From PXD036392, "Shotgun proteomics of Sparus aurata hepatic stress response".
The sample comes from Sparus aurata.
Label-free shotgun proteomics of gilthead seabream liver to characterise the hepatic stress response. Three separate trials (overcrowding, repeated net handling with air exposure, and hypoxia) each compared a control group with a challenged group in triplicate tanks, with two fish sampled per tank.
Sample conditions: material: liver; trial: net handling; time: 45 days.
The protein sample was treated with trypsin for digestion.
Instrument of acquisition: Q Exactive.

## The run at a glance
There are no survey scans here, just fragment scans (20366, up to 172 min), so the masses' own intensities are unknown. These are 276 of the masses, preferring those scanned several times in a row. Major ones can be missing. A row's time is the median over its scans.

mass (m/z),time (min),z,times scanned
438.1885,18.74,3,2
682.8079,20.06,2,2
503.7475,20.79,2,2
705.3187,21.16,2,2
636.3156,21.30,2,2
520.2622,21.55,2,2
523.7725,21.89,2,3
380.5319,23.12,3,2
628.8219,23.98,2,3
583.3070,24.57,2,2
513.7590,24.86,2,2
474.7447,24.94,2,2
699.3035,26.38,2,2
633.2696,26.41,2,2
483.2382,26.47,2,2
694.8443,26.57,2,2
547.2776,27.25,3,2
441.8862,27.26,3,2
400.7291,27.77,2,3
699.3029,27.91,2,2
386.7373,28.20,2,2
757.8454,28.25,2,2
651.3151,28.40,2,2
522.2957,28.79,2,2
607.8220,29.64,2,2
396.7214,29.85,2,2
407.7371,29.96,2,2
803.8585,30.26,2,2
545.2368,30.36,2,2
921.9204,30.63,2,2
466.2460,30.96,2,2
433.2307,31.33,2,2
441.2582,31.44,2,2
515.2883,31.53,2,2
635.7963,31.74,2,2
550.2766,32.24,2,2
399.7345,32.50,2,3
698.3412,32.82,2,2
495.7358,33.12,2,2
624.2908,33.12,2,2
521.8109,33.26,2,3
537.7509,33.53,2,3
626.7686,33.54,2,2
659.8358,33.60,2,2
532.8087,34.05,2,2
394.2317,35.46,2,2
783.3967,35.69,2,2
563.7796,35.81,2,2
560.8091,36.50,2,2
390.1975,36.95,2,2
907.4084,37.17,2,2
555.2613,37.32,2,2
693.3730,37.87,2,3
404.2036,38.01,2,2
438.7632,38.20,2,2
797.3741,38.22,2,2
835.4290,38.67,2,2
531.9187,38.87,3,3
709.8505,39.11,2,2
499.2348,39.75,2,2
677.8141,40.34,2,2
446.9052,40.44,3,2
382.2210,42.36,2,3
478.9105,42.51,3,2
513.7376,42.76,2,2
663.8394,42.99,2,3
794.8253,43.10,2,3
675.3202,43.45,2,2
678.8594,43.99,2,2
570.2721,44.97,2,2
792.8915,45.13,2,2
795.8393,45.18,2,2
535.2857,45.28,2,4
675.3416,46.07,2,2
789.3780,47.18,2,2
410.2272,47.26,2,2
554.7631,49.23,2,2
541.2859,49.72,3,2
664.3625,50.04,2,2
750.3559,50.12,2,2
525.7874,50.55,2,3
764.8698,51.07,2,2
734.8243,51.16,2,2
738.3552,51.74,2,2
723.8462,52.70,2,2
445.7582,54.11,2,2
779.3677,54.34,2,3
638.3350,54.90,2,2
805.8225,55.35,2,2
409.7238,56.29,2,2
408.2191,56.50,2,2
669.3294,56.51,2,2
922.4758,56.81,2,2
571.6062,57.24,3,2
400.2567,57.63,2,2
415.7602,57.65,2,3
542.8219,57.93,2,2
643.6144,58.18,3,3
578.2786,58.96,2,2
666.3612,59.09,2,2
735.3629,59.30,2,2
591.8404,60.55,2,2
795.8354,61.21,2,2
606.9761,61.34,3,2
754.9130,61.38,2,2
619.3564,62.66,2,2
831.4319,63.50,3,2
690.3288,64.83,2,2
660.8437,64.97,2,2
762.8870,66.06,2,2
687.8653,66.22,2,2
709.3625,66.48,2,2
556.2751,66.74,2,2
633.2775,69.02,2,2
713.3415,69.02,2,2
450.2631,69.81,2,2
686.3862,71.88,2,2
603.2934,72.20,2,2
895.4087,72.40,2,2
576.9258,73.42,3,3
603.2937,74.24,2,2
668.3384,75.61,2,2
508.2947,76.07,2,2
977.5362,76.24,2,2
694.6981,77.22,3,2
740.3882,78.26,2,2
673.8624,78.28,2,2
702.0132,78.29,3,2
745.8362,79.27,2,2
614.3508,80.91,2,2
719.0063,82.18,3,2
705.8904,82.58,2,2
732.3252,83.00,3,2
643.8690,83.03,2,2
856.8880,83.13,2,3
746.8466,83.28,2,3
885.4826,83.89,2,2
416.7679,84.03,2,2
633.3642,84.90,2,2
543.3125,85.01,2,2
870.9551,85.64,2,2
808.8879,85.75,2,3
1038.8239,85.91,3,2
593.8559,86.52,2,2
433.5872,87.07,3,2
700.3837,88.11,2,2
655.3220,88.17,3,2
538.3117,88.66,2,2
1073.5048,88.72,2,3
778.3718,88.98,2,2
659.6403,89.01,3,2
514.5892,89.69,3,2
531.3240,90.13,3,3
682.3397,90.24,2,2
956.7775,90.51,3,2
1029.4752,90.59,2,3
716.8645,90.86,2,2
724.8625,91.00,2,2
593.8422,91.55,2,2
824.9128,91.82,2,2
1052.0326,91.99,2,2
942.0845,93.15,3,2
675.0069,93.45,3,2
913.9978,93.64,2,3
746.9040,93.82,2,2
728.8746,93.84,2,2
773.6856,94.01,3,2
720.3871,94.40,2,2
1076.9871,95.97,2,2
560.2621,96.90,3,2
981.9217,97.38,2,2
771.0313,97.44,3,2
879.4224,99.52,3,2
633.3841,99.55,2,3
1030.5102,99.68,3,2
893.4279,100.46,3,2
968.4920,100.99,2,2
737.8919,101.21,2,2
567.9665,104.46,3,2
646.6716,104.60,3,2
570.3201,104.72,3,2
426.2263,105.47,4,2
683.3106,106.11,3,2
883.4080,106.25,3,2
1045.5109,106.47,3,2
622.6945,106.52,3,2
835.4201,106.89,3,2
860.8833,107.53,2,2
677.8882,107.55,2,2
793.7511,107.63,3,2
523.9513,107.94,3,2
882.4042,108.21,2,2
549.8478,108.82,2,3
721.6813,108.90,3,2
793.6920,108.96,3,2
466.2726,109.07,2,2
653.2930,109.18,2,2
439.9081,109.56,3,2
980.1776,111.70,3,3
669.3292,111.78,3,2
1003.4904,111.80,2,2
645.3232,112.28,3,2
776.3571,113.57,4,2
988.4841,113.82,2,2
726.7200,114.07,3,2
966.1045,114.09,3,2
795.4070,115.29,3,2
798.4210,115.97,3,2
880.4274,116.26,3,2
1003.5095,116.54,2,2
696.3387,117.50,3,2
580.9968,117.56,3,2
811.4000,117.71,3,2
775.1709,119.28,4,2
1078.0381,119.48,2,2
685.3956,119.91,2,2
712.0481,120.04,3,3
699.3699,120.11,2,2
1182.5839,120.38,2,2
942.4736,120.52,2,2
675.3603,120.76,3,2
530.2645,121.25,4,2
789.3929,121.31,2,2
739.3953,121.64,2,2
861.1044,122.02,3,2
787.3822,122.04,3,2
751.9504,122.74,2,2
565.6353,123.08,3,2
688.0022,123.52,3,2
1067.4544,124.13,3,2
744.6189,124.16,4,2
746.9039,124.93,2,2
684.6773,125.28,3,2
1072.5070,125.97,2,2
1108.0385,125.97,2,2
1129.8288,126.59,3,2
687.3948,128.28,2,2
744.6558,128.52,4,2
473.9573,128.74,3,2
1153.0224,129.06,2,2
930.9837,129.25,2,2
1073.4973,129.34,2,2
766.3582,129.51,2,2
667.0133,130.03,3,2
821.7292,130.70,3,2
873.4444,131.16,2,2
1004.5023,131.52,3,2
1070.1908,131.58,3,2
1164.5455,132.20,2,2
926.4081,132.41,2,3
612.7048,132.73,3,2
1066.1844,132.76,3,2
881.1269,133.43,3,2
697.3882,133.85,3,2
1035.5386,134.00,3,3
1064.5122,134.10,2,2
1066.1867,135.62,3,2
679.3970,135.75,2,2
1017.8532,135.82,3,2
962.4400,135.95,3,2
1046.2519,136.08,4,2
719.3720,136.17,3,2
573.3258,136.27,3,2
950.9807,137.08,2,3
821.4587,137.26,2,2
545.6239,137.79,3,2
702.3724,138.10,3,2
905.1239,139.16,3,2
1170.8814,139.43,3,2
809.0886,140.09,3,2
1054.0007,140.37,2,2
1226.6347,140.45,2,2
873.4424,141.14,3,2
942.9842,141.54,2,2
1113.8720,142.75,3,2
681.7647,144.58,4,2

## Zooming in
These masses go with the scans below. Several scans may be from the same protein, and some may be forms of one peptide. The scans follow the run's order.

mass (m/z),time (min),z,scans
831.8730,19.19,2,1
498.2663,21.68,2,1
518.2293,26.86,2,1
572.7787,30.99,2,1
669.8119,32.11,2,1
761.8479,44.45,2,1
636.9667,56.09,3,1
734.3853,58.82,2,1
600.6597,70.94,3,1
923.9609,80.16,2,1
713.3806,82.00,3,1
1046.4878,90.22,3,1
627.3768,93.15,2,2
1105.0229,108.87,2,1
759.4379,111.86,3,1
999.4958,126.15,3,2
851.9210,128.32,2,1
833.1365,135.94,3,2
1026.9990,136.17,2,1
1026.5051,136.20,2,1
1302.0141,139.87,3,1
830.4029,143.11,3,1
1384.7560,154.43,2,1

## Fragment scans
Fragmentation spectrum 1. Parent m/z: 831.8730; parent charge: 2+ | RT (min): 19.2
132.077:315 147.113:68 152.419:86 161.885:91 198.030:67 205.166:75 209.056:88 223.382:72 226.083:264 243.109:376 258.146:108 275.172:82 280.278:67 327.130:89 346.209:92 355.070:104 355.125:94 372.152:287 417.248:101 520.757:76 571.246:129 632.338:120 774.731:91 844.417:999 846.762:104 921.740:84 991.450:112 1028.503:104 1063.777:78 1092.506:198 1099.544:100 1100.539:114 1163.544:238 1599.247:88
First choice: NQEQATM(+15.99)PDNTAAQK - 99%
Protein: Myosin, heavy chain 11a, smooth muscle (MYH11, A0A671WNR2)
What each peak is: y1 (147.11), b2-NH3 (226.08), b2 (243.11), y2-NH3 (258.15), y2 (275.17), internal PDN (327.13), y3 (346.21), b3-NH3 (355.13), b3 (372.15), y4 (417.25), b5 (571.25), y6 (632.34), y8 (844.42), y9 (991.45), y10-CH4SO (1028.50), y10 (1092.51), y11-CH4SO (1099.54), y11-CH4SO iso1 (1100.54), y11 (1163.54)

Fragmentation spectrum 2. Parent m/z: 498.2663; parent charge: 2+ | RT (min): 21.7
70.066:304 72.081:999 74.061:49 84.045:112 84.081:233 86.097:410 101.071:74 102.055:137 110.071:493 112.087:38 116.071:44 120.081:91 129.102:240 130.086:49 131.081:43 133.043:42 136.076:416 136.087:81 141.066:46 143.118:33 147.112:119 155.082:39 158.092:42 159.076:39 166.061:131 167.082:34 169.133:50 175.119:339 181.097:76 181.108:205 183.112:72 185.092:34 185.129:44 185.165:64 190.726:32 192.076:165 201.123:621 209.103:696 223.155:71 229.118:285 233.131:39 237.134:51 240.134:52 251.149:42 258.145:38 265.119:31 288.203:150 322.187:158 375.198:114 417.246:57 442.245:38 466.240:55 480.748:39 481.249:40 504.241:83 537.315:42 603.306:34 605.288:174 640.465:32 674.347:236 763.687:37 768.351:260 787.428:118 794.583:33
First choice: AHIAADEIR - 99%
Protein: Si:ch211-107o10.3 (si:ch211-107o10.3, A0A671WFZ3)
What each peak is: imm(E-H2O) (84.05), imm(L/I) (86.10), imm(E) (102.06), imm(H) (110.07), imm(R-NH3) (112.09), y1-NH3 (158.09), y1 (175.12), a2 (181.11), b2 (209.10), y2 (288.20), b3 (322.19), y3 (417.25), y5 (603.31), y6 (674.35), y7 (787.43)
Likely also present: VEYTEAER, charge 2, m/z 498.74; its peaks: b2 (229.12), y3 (375.20), y4 (504.24), y5 (605.29), y6 (768.35)

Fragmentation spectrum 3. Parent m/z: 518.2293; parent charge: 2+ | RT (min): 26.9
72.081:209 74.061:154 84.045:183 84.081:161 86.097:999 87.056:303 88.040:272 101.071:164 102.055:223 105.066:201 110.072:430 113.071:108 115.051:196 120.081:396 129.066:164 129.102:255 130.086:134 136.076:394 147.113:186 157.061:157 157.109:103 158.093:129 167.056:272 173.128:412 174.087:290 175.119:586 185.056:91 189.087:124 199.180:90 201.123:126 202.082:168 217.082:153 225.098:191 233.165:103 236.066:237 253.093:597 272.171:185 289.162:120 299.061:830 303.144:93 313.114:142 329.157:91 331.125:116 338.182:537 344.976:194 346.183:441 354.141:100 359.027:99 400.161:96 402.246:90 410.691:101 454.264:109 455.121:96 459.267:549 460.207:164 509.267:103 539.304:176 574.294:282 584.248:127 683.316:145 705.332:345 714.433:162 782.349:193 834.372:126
First choice: NSEMDIGNR - 99%
Protein: protein-glutamine gamma-glutamyltransferase (tgm2l, A0A671VEC6)
What each peak is: imm(E-H2O) (84.05), imm(L/I) (86.10), a1 (87.06), imm(D) (88.04), imm(E) (102.06), y1-H2O (157.11), y1-NH3 (158.09), a2 (174.09), y1 (175.12), b2-NH3 (185.06), b2 (202.08), y2 (289.16), b3-H2O (313.11), y3-NH3 (329.16), b3 (331.13), y3 (346.18), y4 (459.27), y5 (574.29), y6 (705.33), y7 (834.37)

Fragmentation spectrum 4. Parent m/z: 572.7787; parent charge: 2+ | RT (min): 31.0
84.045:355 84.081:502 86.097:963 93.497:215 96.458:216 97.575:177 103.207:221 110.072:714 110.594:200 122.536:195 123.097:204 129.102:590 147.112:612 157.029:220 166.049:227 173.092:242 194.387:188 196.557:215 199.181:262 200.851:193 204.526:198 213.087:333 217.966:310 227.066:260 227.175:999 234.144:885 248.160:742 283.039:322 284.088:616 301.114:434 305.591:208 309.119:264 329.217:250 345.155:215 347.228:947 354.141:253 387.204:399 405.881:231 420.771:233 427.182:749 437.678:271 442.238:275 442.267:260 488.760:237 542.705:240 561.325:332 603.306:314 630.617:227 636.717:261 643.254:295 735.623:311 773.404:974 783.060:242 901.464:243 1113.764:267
First choice: QDGAPDVDVTK - 99%
Protein: Glycine--tRNA ligase (GARS1, A0A671WEN4)
What each peak is: imm(Q-NH3) (84.05), imm(K-NH3) (84.08), y1-H2O (129.10), y1 (147.11), b2-NH3 (227.07), y2 (248.16), b3-NH3 (284.09), b3 (301.11), y3-H2O (329.22), y3 (347.23), b4-H2O (354.14), y7^2 (387.20), internal PDVD (427.18), y5 (561.33), y7 (773.40), y9 (901.46)

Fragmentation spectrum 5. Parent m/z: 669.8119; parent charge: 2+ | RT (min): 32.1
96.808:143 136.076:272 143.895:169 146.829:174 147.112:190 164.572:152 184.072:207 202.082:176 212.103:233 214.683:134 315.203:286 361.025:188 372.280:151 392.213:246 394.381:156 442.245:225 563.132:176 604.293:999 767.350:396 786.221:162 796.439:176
First choice: NSEGALYPDGTSK - 90%
Protein: ferroxidase (HEPH, A0A671WZZ9)
What each peak is: imm(Y) (136.08), y1 (147.11), b2-H2O (184.07), b2 (202.08), y4 (392.21), y6 (604.29), y7 (767.35)

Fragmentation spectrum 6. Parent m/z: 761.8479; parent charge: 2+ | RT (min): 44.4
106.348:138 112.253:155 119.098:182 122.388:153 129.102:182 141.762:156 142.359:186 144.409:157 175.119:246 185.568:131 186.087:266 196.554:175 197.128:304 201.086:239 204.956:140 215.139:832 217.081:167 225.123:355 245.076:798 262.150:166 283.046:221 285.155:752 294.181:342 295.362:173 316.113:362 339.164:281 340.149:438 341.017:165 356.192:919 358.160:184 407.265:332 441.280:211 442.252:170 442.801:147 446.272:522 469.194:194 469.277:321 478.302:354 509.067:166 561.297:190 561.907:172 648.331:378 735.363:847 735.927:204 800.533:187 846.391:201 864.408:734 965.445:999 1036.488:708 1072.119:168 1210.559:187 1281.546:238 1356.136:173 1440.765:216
First choice: ELDEATESSDALSR - 99%
Protein: Myosin, heavy chain 11a, smooth muscle (MYH11, A0A671WNR2)
What each peak is: y1 (175.12), internal EA (201.09), a2 (215.14), internal ES (217.08), b2-H2O (225.12), internal DE (245.08), y2 (262.15), internal DEA (316.11), b3-H2O (340.15), b3 (358.16), y4 (446.27), b4-H2O (469.19), y5 (561.30), y6 (648.33), y7 (735.36), y8-H2O (846.39), y8 (864.41), y9 (965.45), y10 (1036.49)

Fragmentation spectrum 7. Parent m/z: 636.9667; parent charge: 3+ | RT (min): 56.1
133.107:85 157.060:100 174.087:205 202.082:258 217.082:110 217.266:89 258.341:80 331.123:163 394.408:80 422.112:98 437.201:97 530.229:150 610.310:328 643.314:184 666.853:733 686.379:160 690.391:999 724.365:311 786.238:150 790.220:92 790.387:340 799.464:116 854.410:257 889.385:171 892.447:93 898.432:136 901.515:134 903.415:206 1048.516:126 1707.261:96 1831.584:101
First choice: NSEMDIGNRSDPVYVGR - 90%
Protein: protein-glutamine gamma-glutamyltransferase (tgm2l, A0A671VEC6)
What each peak is: a2 (174.09), b2 (202.08), internal SE (217.08), b3 (331.12), y11^2 (610.31), y12^2 (666.85), y6 (690.39), y13^2 (724.37), y15^2 (854.41), y8 (892.45)

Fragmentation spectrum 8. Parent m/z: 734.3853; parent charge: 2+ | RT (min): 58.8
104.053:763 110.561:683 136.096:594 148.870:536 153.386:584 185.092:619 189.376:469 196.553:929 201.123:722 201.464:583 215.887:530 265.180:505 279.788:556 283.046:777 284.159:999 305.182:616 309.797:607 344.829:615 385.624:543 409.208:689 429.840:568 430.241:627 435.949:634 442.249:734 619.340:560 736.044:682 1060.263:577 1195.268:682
First choice: SPVVC(+57.02)VLGHVDTGK - 60%; or something unlisted - 40%
Protein: Eukaryotic translation initiation factor 5B (eif5b, A0A671UB71), if the peptide is right
What each peak is: b2 (185.09), b3 (284.16), y3 (305.18)

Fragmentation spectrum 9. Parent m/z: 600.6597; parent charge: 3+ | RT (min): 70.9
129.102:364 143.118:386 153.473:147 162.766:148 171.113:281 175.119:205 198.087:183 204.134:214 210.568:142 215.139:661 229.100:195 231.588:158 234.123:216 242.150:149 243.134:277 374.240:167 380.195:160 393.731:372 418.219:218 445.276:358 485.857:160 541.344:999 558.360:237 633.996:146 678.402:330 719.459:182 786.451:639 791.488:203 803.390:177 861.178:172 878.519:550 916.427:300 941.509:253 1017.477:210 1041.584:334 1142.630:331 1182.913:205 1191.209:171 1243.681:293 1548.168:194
First choice: LEGTGVTTYSLHPGVIR - 99%
Protein: Si:ch211-107o10.3 (si:ch211-107o10.3, A0A671WFZ3)
What each peak is: y1 (175.12), a2 (215.14), b2 (243.13), y5 (541.34), y6 (678.40), y7 (791.49), y8 (878.52), y9 (1041.58), y10 (1142.63), y11 (1243.68)
Likely also present: NFRPGTENTPMIAGLGK, charge 3, m/z 601.65; its peaks: y2 (204.13), y4 (374.24), b3 (418.22), y5 (445.28), y6 (558.36), y8 (786.45), b8 (916.43), b9 (1017.48)

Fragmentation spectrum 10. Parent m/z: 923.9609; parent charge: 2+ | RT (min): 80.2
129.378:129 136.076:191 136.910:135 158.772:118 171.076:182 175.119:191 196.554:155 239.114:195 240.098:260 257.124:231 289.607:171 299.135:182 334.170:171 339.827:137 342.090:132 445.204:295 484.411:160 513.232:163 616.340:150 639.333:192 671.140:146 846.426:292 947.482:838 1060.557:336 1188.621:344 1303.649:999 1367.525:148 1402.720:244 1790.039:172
First choice: STQQVDQLTTELQAER - 99%
Protein: Myosin, heavy chain 11a, smooth muscle (MYH11, A0A671WNR2)
What each peak is: b2-H2O (171.08), y1 (175.12), internal QQ (257.12), b3-H2O (299.14), b4 (445.20), y5 (616.34), y7 (846.43), y8 (947.48), y9 (1060.56), y10 (1188.62), y11 (1303.65), y12 (1402.72)

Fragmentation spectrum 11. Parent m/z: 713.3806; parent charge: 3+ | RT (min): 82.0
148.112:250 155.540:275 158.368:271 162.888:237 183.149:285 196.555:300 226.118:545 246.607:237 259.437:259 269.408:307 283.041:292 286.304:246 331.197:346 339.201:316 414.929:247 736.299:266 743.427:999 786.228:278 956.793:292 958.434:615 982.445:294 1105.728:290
First choice: KVEEDEEVPQLVPITTPSK - 60%; or something unlisted - 40%
Protein: Ribosomal L1 domain-containing protein 1 (rsl1d1, A0A671V373), if the peptide is right
What each peak is: y3 (331.20), b3-H2O (339.20), y7 (743.43), b8 (958.43)

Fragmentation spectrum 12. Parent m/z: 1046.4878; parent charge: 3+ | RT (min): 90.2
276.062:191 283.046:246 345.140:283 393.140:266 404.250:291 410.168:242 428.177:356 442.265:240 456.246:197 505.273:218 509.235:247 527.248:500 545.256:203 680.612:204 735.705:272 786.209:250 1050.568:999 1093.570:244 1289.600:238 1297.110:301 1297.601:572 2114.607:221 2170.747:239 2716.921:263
First choice: SAGETVPEGFTC(+57.02)IDSTYSGQPANLNHGSLK - 60%; or something unlisted - 40%
Protein: DENN domain containing 4C (DENND4C, A0A671YX40), if the peptide is right
What each peak is: b4 (345.14), y4 (404.25), b5-H2O (428.18), b6-H2O (527.25), b6 (545.26), y10 (1050.57), y24^2 (1297.11), y24^2 iso1 (1297.60)

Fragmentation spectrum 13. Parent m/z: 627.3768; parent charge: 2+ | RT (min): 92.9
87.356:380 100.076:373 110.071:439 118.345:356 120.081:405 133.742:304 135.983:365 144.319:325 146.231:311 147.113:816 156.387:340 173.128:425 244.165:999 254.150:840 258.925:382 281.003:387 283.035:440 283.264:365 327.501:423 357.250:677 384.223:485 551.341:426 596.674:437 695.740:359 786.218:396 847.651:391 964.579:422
First choice: none found

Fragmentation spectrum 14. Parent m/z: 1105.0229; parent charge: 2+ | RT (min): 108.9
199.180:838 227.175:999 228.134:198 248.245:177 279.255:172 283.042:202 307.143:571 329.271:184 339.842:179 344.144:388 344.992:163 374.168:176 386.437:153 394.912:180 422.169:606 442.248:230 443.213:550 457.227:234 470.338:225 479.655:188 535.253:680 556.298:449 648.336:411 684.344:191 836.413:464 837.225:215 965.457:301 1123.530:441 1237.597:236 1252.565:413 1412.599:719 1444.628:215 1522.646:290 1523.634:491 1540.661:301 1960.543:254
First choice: ILLDDVQC(+57.02)EGTESTLLDC(+57.02)K - 99%
Protein: HHIP like 1 (HHIPL1, A0A671XGL2)
What each peak is: a2 (199.18), b2 (227.18), internal VQ (228.13), y2 (307.14), internal LDD (344.14), y3 (422.17), internal LDDV (443.21), internal LLDD (457.23), y4 (535.25), y5 (648.34), y7 (836.41), y8 (965.46), y10 (1123.53), y11 (1252.57), y12 (1412.60), y13-H2O (1522.65), y13-NH3 (1523.63), y13 (1540.66)

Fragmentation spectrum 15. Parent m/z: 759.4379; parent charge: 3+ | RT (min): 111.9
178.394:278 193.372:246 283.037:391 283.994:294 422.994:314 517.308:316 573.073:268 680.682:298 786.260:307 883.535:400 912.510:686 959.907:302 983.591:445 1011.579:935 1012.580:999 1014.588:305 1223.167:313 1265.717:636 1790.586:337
First choice: LREGETIIVPGVEGPIVTQIR - 90%
Protein: Eukaryotic translation initiation factor 5B (eif5b, A0A671UB71)
What each peak is: y4 (517.31), y8 (883.54), b8 (912.51), a9 (983.59), b9 (1011.58), y9 (1012.58), y12 (1265.72)

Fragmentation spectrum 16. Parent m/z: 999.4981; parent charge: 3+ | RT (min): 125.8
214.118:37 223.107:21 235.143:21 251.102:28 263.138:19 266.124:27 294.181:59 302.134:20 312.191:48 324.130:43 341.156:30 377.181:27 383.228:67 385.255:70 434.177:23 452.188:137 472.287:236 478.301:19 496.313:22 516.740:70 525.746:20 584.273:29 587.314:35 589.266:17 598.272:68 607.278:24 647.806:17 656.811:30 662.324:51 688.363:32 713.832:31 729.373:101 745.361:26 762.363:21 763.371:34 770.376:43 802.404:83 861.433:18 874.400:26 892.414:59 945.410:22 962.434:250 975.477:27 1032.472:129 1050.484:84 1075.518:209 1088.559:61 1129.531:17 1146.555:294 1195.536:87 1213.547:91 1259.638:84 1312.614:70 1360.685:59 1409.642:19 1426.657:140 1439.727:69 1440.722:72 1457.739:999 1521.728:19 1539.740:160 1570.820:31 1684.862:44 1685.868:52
First choice: ADHQPLTEASYVNIPTIALC(+57.02)NTDSPLR - 99%
Protein: Small ribosomal subunit protein uS2 (rpsa, Q4QY71)
What each peak is: internal VN (214.12), internal SY-CO (223.11), internal YV-CO (235.14), internal SY (251.10), internal YV (263.14), internal HQ (266.12), internal PLT-H2O (294.18), internal TEA (302.13), internal PLT (312.19), b3 (324.13), internal YVN (377.18), internal PTIA (383.23), y3 (385.26), b4-H2O (434.18), b4 (452.19), y4 (472.29), internal PTIAL (496.31), b10-H2O^2 (516.74), b10^2 (525.75), y5 (587.31), b11-H2O^2 (598.27), b11^2 (607.28), b12-H2O^2 (647.81), b12^2 (656.81), b6 (662.32), y6 (688.36), b13^2 (713.83), y13^2 (729.37), b7-H2O (745.36), b7 (763.37), b14^2 (770.38), y7 (802.40), b8-H2O (874.40), b8 (892.41), y8-NH3 (945.41), y8 (962.43), b10-H2O (1032.47), b10 (1050.48), y9 (1075.52), y10-NH3 (1129.53), y10 (1146.56), b11-H2O (1195.54), b11 (1213.55), y11 (1259.64), b12 (1312.61), y12 (1360.69), b13-NH3 (1409.64), b13 (1426.66), y13-H2O (1439.73), y13-NH3 (1440.72), y13 (1457.74), b14-H2O (1521.73), b14 (1539.74), y14 (1570.82), y15 (1684.86), y15 iso1 (1685.87)

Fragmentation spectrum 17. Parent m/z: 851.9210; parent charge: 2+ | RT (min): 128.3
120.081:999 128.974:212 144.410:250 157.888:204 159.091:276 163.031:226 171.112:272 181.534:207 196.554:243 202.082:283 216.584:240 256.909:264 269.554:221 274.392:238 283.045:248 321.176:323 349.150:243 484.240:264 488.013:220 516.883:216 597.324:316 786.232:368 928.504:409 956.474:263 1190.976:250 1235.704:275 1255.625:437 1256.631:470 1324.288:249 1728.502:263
First choice: FSNVADLDIMLYSSK - 90%
Protein: Glycine--tRNA ligase (GARS1, A0A671WEN4)
What each peak is: imm(F) (120.08), y3 (321.18), b3 (349.15), y4 (484.24), y5 (597.32), y8 (956.47), y11 (1255.63), y11 iso1 (1256.63)

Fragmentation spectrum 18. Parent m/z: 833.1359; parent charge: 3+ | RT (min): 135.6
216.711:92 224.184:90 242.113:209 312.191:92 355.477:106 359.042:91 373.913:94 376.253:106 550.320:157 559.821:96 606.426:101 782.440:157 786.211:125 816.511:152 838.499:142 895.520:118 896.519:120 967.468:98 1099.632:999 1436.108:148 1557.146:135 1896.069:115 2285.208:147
First choice: LGPSTQVVLLSATMPADVLEVTKK - 60%; or something unlisted - 40%
Protein: RNA helicase (LOC115589498, A0A671XKQ0), if the peptide is right
What each peak is: internal GPS (242.11), y3 (376.25), y10^2 (550.32), b8 (782.44), y7 (816.51), b9 (895.52), b9 iso1 (896.52), y10 (1099.63), y18-H2O (1896.07)

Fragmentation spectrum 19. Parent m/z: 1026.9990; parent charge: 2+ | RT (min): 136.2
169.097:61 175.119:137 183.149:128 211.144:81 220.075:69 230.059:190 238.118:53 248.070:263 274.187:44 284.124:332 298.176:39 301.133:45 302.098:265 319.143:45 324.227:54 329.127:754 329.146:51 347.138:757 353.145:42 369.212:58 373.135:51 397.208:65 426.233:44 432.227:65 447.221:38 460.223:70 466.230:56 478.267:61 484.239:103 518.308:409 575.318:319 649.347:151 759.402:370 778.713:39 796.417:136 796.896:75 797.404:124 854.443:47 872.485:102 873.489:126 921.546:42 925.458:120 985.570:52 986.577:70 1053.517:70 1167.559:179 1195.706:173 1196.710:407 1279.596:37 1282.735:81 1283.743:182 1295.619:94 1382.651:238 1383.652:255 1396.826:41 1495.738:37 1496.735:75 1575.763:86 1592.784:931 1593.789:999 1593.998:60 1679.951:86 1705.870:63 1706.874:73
First choice: C(+57.02)SVLPLSQNQEFMPFVR via the M+1 peak - 90%
Protein: Glycine--tRNA ligase (GARS1, A0A671WEN4)
What each peak is: y1 (175.12), internal LP-CO (183.15), internal LP (211.14), a2 (220.08), b2-H2O (230.06), b2 (248.07), y2 (274.19), internal PLS (298.18), a3 (319.14), internal LPL (324.23), b3-H2O (329.13), b3 (347.14), internal PLSQ (426.23), a4 (432.23), b4 (460.22), y4 (518.31), y5 (649.35), y6 (796.42), y13^2 (796.90), y13^2 iso1 (797.40), y7 (925.46), y8 (1053.52), y9 (1167.56), y10 (1295.62), y11 (1382.65), y11 iso1 (1383.65), y12 (1495.74), y12 iso1 (1496.74), y13-NH3 (1575.76), y13 (1592.78), y13 iso1 (1593.79), y14 (1705.87), y14 iso1 (1706.87)

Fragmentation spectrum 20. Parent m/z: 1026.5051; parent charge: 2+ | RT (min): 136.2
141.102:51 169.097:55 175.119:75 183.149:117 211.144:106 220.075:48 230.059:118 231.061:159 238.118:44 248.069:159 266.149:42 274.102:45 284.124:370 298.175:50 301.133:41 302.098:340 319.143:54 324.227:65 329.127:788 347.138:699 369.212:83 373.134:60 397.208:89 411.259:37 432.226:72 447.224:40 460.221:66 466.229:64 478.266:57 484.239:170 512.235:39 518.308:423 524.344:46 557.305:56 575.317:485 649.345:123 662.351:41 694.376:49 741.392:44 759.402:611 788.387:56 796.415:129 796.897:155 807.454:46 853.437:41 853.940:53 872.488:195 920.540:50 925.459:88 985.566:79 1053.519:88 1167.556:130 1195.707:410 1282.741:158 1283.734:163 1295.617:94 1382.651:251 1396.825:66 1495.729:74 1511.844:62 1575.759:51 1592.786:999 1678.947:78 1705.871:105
First choice: C(+57.02)SVLPLSQNQEFMPFVR - 99%
Protein: Glycine--tRNA ligase (GARS1, A0A671WEN4)
What each peak is: y1 (175.12), internal LP-CO (183.15), internal LP (211.14), a2 (220.08), b2-H2O (230.06), b2 (248.07), internal PLS (298.18), a3 (319.14), internal LPL (324.23), b3-H2O (329.13), b3 (347.14), internal LPLS (411.26), a4 (432.23), b4 (460.22), y4 (518.31), y5 (649.35), y13-NH3^2 (788.39), y6 (796.42), y13^2 (796.90), y14^2 (853.44), y14^2 iso1 (853.94), y7 (925.46), y8 (1053.52), y9 (1167.56), y10 (1295.62), y11 (1382.65), y12 (1495.73), y13-NH3 (1575.76), y13 (1592.79), y14 (1705.87)
Likely also present: DDAAPADLSPILLPSPPAYK, charge 2, m/z 1026.04; its peaks: b2 (231.06), b3 (302.10), b4 (373.13), y4 (478.27), y5 (575.32), y6 (662.35), y7 (759.40), y8 (872.49), y9 (985.57), y11 (1195.71), y12 (1282.74), y16 (1678.95)

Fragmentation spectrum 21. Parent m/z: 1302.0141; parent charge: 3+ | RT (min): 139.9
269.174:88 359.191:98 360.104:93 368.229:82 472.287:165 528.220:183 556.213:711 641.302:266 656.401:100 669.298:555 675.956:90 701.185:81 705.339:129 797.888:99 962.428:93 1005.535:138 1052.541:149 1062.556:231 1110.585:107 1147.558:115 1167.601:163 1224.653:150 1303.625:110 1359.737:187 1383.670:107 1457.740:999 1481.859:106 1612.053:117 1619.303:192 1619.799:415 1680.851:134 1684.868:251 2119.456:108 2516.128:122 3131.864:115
Compared with scan 16, this peptide measures about 907.55 Da heavier. Recurring here: that scan's y4, y8, y13 and y15. Shifted by that mass, divided by the ion's charge: scan 16's b4 to 1359.74 (b12 here), b12^2 to 1110.59 (b20^2 here), b13^2 to 1167.60 (b21^2 here).
First choice: LLIVTDPRADHQPLTEASYVNIPTIALC(+57.02)NTDSPLR - 60%; or something unlisted - 40%
Protein: Small ribosomal subunit protein uS2 (rpsa, Q4QY71), if the peptide is right
What each peak is: y3-NH3 (368.23), y4 (472.29), internal PRADHQ (705.34), y8 (962.43), b19-NH3^2 (1052.54), b20^2 (1110.59), b21^2 (1167.60), b12 (1359.74), y13 (1457.74), y15 (1684.87)

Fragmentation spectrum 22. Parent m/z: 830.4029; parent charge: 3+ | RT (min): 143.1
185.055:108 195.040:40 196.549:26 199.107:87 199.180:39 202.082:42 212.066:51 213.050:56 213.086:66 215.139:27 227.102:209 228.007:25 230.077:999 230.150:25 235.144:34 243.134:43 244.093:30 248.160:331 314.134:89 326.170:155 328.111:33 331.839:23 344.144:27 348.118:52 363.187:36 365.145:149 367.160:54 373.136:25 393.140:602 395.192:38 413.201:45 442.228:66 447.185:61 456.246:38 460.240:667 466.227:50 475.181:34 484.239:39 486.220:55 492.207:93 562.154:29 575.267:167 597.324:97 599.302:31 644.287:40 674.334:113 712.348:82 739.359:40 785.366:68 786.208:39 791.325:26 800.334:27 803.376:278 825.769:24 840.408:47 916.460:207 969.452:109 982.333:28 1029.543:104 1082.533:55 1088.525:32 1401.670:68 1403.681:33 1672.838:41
First choice: DNYVPEVSALDQELIEVDPDTK - 99%
Protein: Small ribosomal subunit protein eS17 (RPS17, A0A671TLV1)
What each peak is: internal PE-CO (199.11), a2 (202.08), b2-H2O (212.07), b2-NH3 (213.05), internal DP (213.09), internal EL-CO (215.14), internal PE (227.10), b2 (230.08), y2-H2O (230.15), internal EL (243.13), internal DQ (244.09), y2 (248.16), internal PDT (314.13), internal VPE (326.17), internal DPD (328.11), internal EVD (344.14), y3 (363.19), a3 (365.15), internal DQE (373.14), b3 (393.14), internal PEVS (413.20), y4-H2O (442.23), y4 (460.24), b4-NH3 (475.18), internal PEVSA (484.24), internal LDQE (486.22), b4 (492.21), y5 (575.27), internal PEVSAL (597.32), y6 (674.33), y7-H2O (785.37), y7 (803.38), y8 (916.46), y9 (1029.54), b10 (1088.53), y12 (1401.67), y15 (1672.84)

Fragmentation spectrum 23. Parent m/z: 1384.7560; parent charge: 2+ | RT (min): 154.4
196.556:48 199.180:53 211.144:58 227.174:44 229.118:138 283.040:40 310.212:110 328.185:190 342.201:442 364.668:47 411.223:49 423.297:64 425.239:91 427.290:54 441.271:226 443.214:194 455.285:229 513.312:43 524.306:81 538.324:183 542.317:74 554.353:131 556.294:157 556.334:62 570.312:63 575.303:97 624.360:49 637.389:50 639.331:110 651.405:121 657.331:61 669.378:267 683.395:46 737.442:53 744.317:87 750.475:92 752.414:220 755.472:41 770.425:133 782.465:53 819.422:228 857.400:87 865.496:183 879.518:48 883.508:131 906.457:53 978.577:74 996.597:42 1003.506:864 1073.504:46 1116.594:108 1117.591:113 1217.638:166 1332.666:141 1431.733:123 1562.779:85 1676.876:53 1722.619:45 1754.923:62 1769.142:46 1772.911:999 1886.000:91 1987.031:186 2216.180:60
First choice: LIDLVDITLPLMVDTLPSPFGEEIK - 99%
Protein: Acid ceramidase (ASAH1, A0A671Y9I3)
What each peak is: a2 (199.18), internal LP (211.14), b2 (227.17), internal ID (229.12), internal DLV (328.19), b3 (342.20), a4 (427.29), internal IDLV (441.27), internal DLVD (443.21), b4 (455.29), b5 (554.35), y5 (575.30), internal PLMVDT (657.33), b6 (669.38), b7 (782.47), y7 (819.42), b8-H2O (865.50), b8 (883.51), y8 (906.46), b9-H2O (978.58), b9 (996.60), y9 (1003.51), y10 (1116.59), y10 iso1 (1117.59), y11 (1217.64), y12 (1332.67), y13 (1431.73), y14 (1562.78), y16 (1772.91), y17 (1886.00), y18 (1987.03)

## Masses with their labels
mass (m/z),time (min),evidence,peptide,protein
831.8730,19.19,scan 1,NQEQATM(+15.99)PDNTAAQK,MYH11
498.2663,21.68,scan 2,AHIAADEIR,si:ch211-107o10.3
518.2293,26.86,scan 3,NSEMDIGNR,tgm2l
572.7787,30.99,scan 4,QDGAPDVDVTK,GARS1
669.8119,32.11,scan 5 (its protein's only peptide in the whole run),NSEGALYPDGTSK,HEPH (rests on one peptide)
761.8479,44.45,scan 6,ELDEATESSDALSR,MYH11
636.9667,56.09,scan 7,NSEMDIGNRSDPVYVGR,tgm2l
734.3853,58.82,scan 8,SPVVC(+57.02)VLGHVDTGK (uncertain),"eif5b, if the peptide is right"
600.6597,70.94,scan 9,LEGTGVTTYSLHPGVIR,si:ch211-107o10.3
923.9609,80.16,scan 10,STQQVDQLTTELQAER,MYH11
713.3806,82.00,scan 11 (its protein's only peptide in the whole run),KVEEDEEVPQLVPITTPSK (uncertain),"rsl1d1, if the peptide is right (rests on one peptide)"
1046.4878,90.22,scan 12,SAGETVPEGFTC(+57.02)IDSTYSGQPANLNHGSLK (uncertain),"DENND4C, if the peptide is right"
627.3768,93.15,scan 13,not assigned,-
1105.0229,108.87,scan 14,ILLDDVQC(+57.02)EGTESTLLDC(+57.02)K,HHIPL1
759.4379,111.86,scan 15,LREGETIIVPGVEGPIVTQIR,eif5b
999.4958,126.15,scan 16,ADHQPLTEASYVNIPTIALC(+57.02)NTDSPLR,rpsa
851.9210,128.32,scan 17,FSNVADLDIMLYSSK,GARS1
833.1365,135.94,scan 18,LGPSTQVVLLSATMPADVLEVTKK (uncertain),"RNA helicase (A0A671XKQ0), if the peptide is right"
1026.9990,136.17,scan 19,C(+57.02)SVLPLSQNQEFMPFVR via the M+1 peak,GARS1
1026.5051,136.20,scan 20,C(+57.02)SVLPLSQNQEFMPFVR,GARS1
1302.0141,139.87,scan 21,LLIVTDPRADHQPLTEASYVNIPTIALC(+57.02)NTDSPLR (uncertain),"rpsa, if the peptide is right"
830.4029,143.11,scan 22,DNYVPEVSALDQELIEVDPDTK,RPS17
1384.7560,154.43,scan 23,LIDLVDITLPLMVDTLPSPFGEEIK,ASAH1

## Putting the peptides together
- Scans 1, 6 and 10: 3 peptides of Myosin, heavy chain 11a, smooth muscle (MYH11, A0A671WNR2). These scans cover residues 359-373, 1765-1780 and 1909-1922 of its 1974 residues.
- Scans 2 and 9: 2 peptides of Si:ch211-107o10.3 (si:ch211-107o10.3, A0A671WFZ3). These scans cover residues 86-94 and 228-244 of its 329 residues.
- Scans 3 and 7: 2 peptides of protein-glutamine gamma-glutamyltransferase (tgm2l, A0A671VEC6). These scans cover residues 267-283 of its 760 residues.
- Scans 4, 17, 19 and 20: 3 peptides of Glycine--tRNA ligase (GARS1, A0A671WEN4). These scans cover residues 92-102, 374-388 and 625-641 of its 748 residues.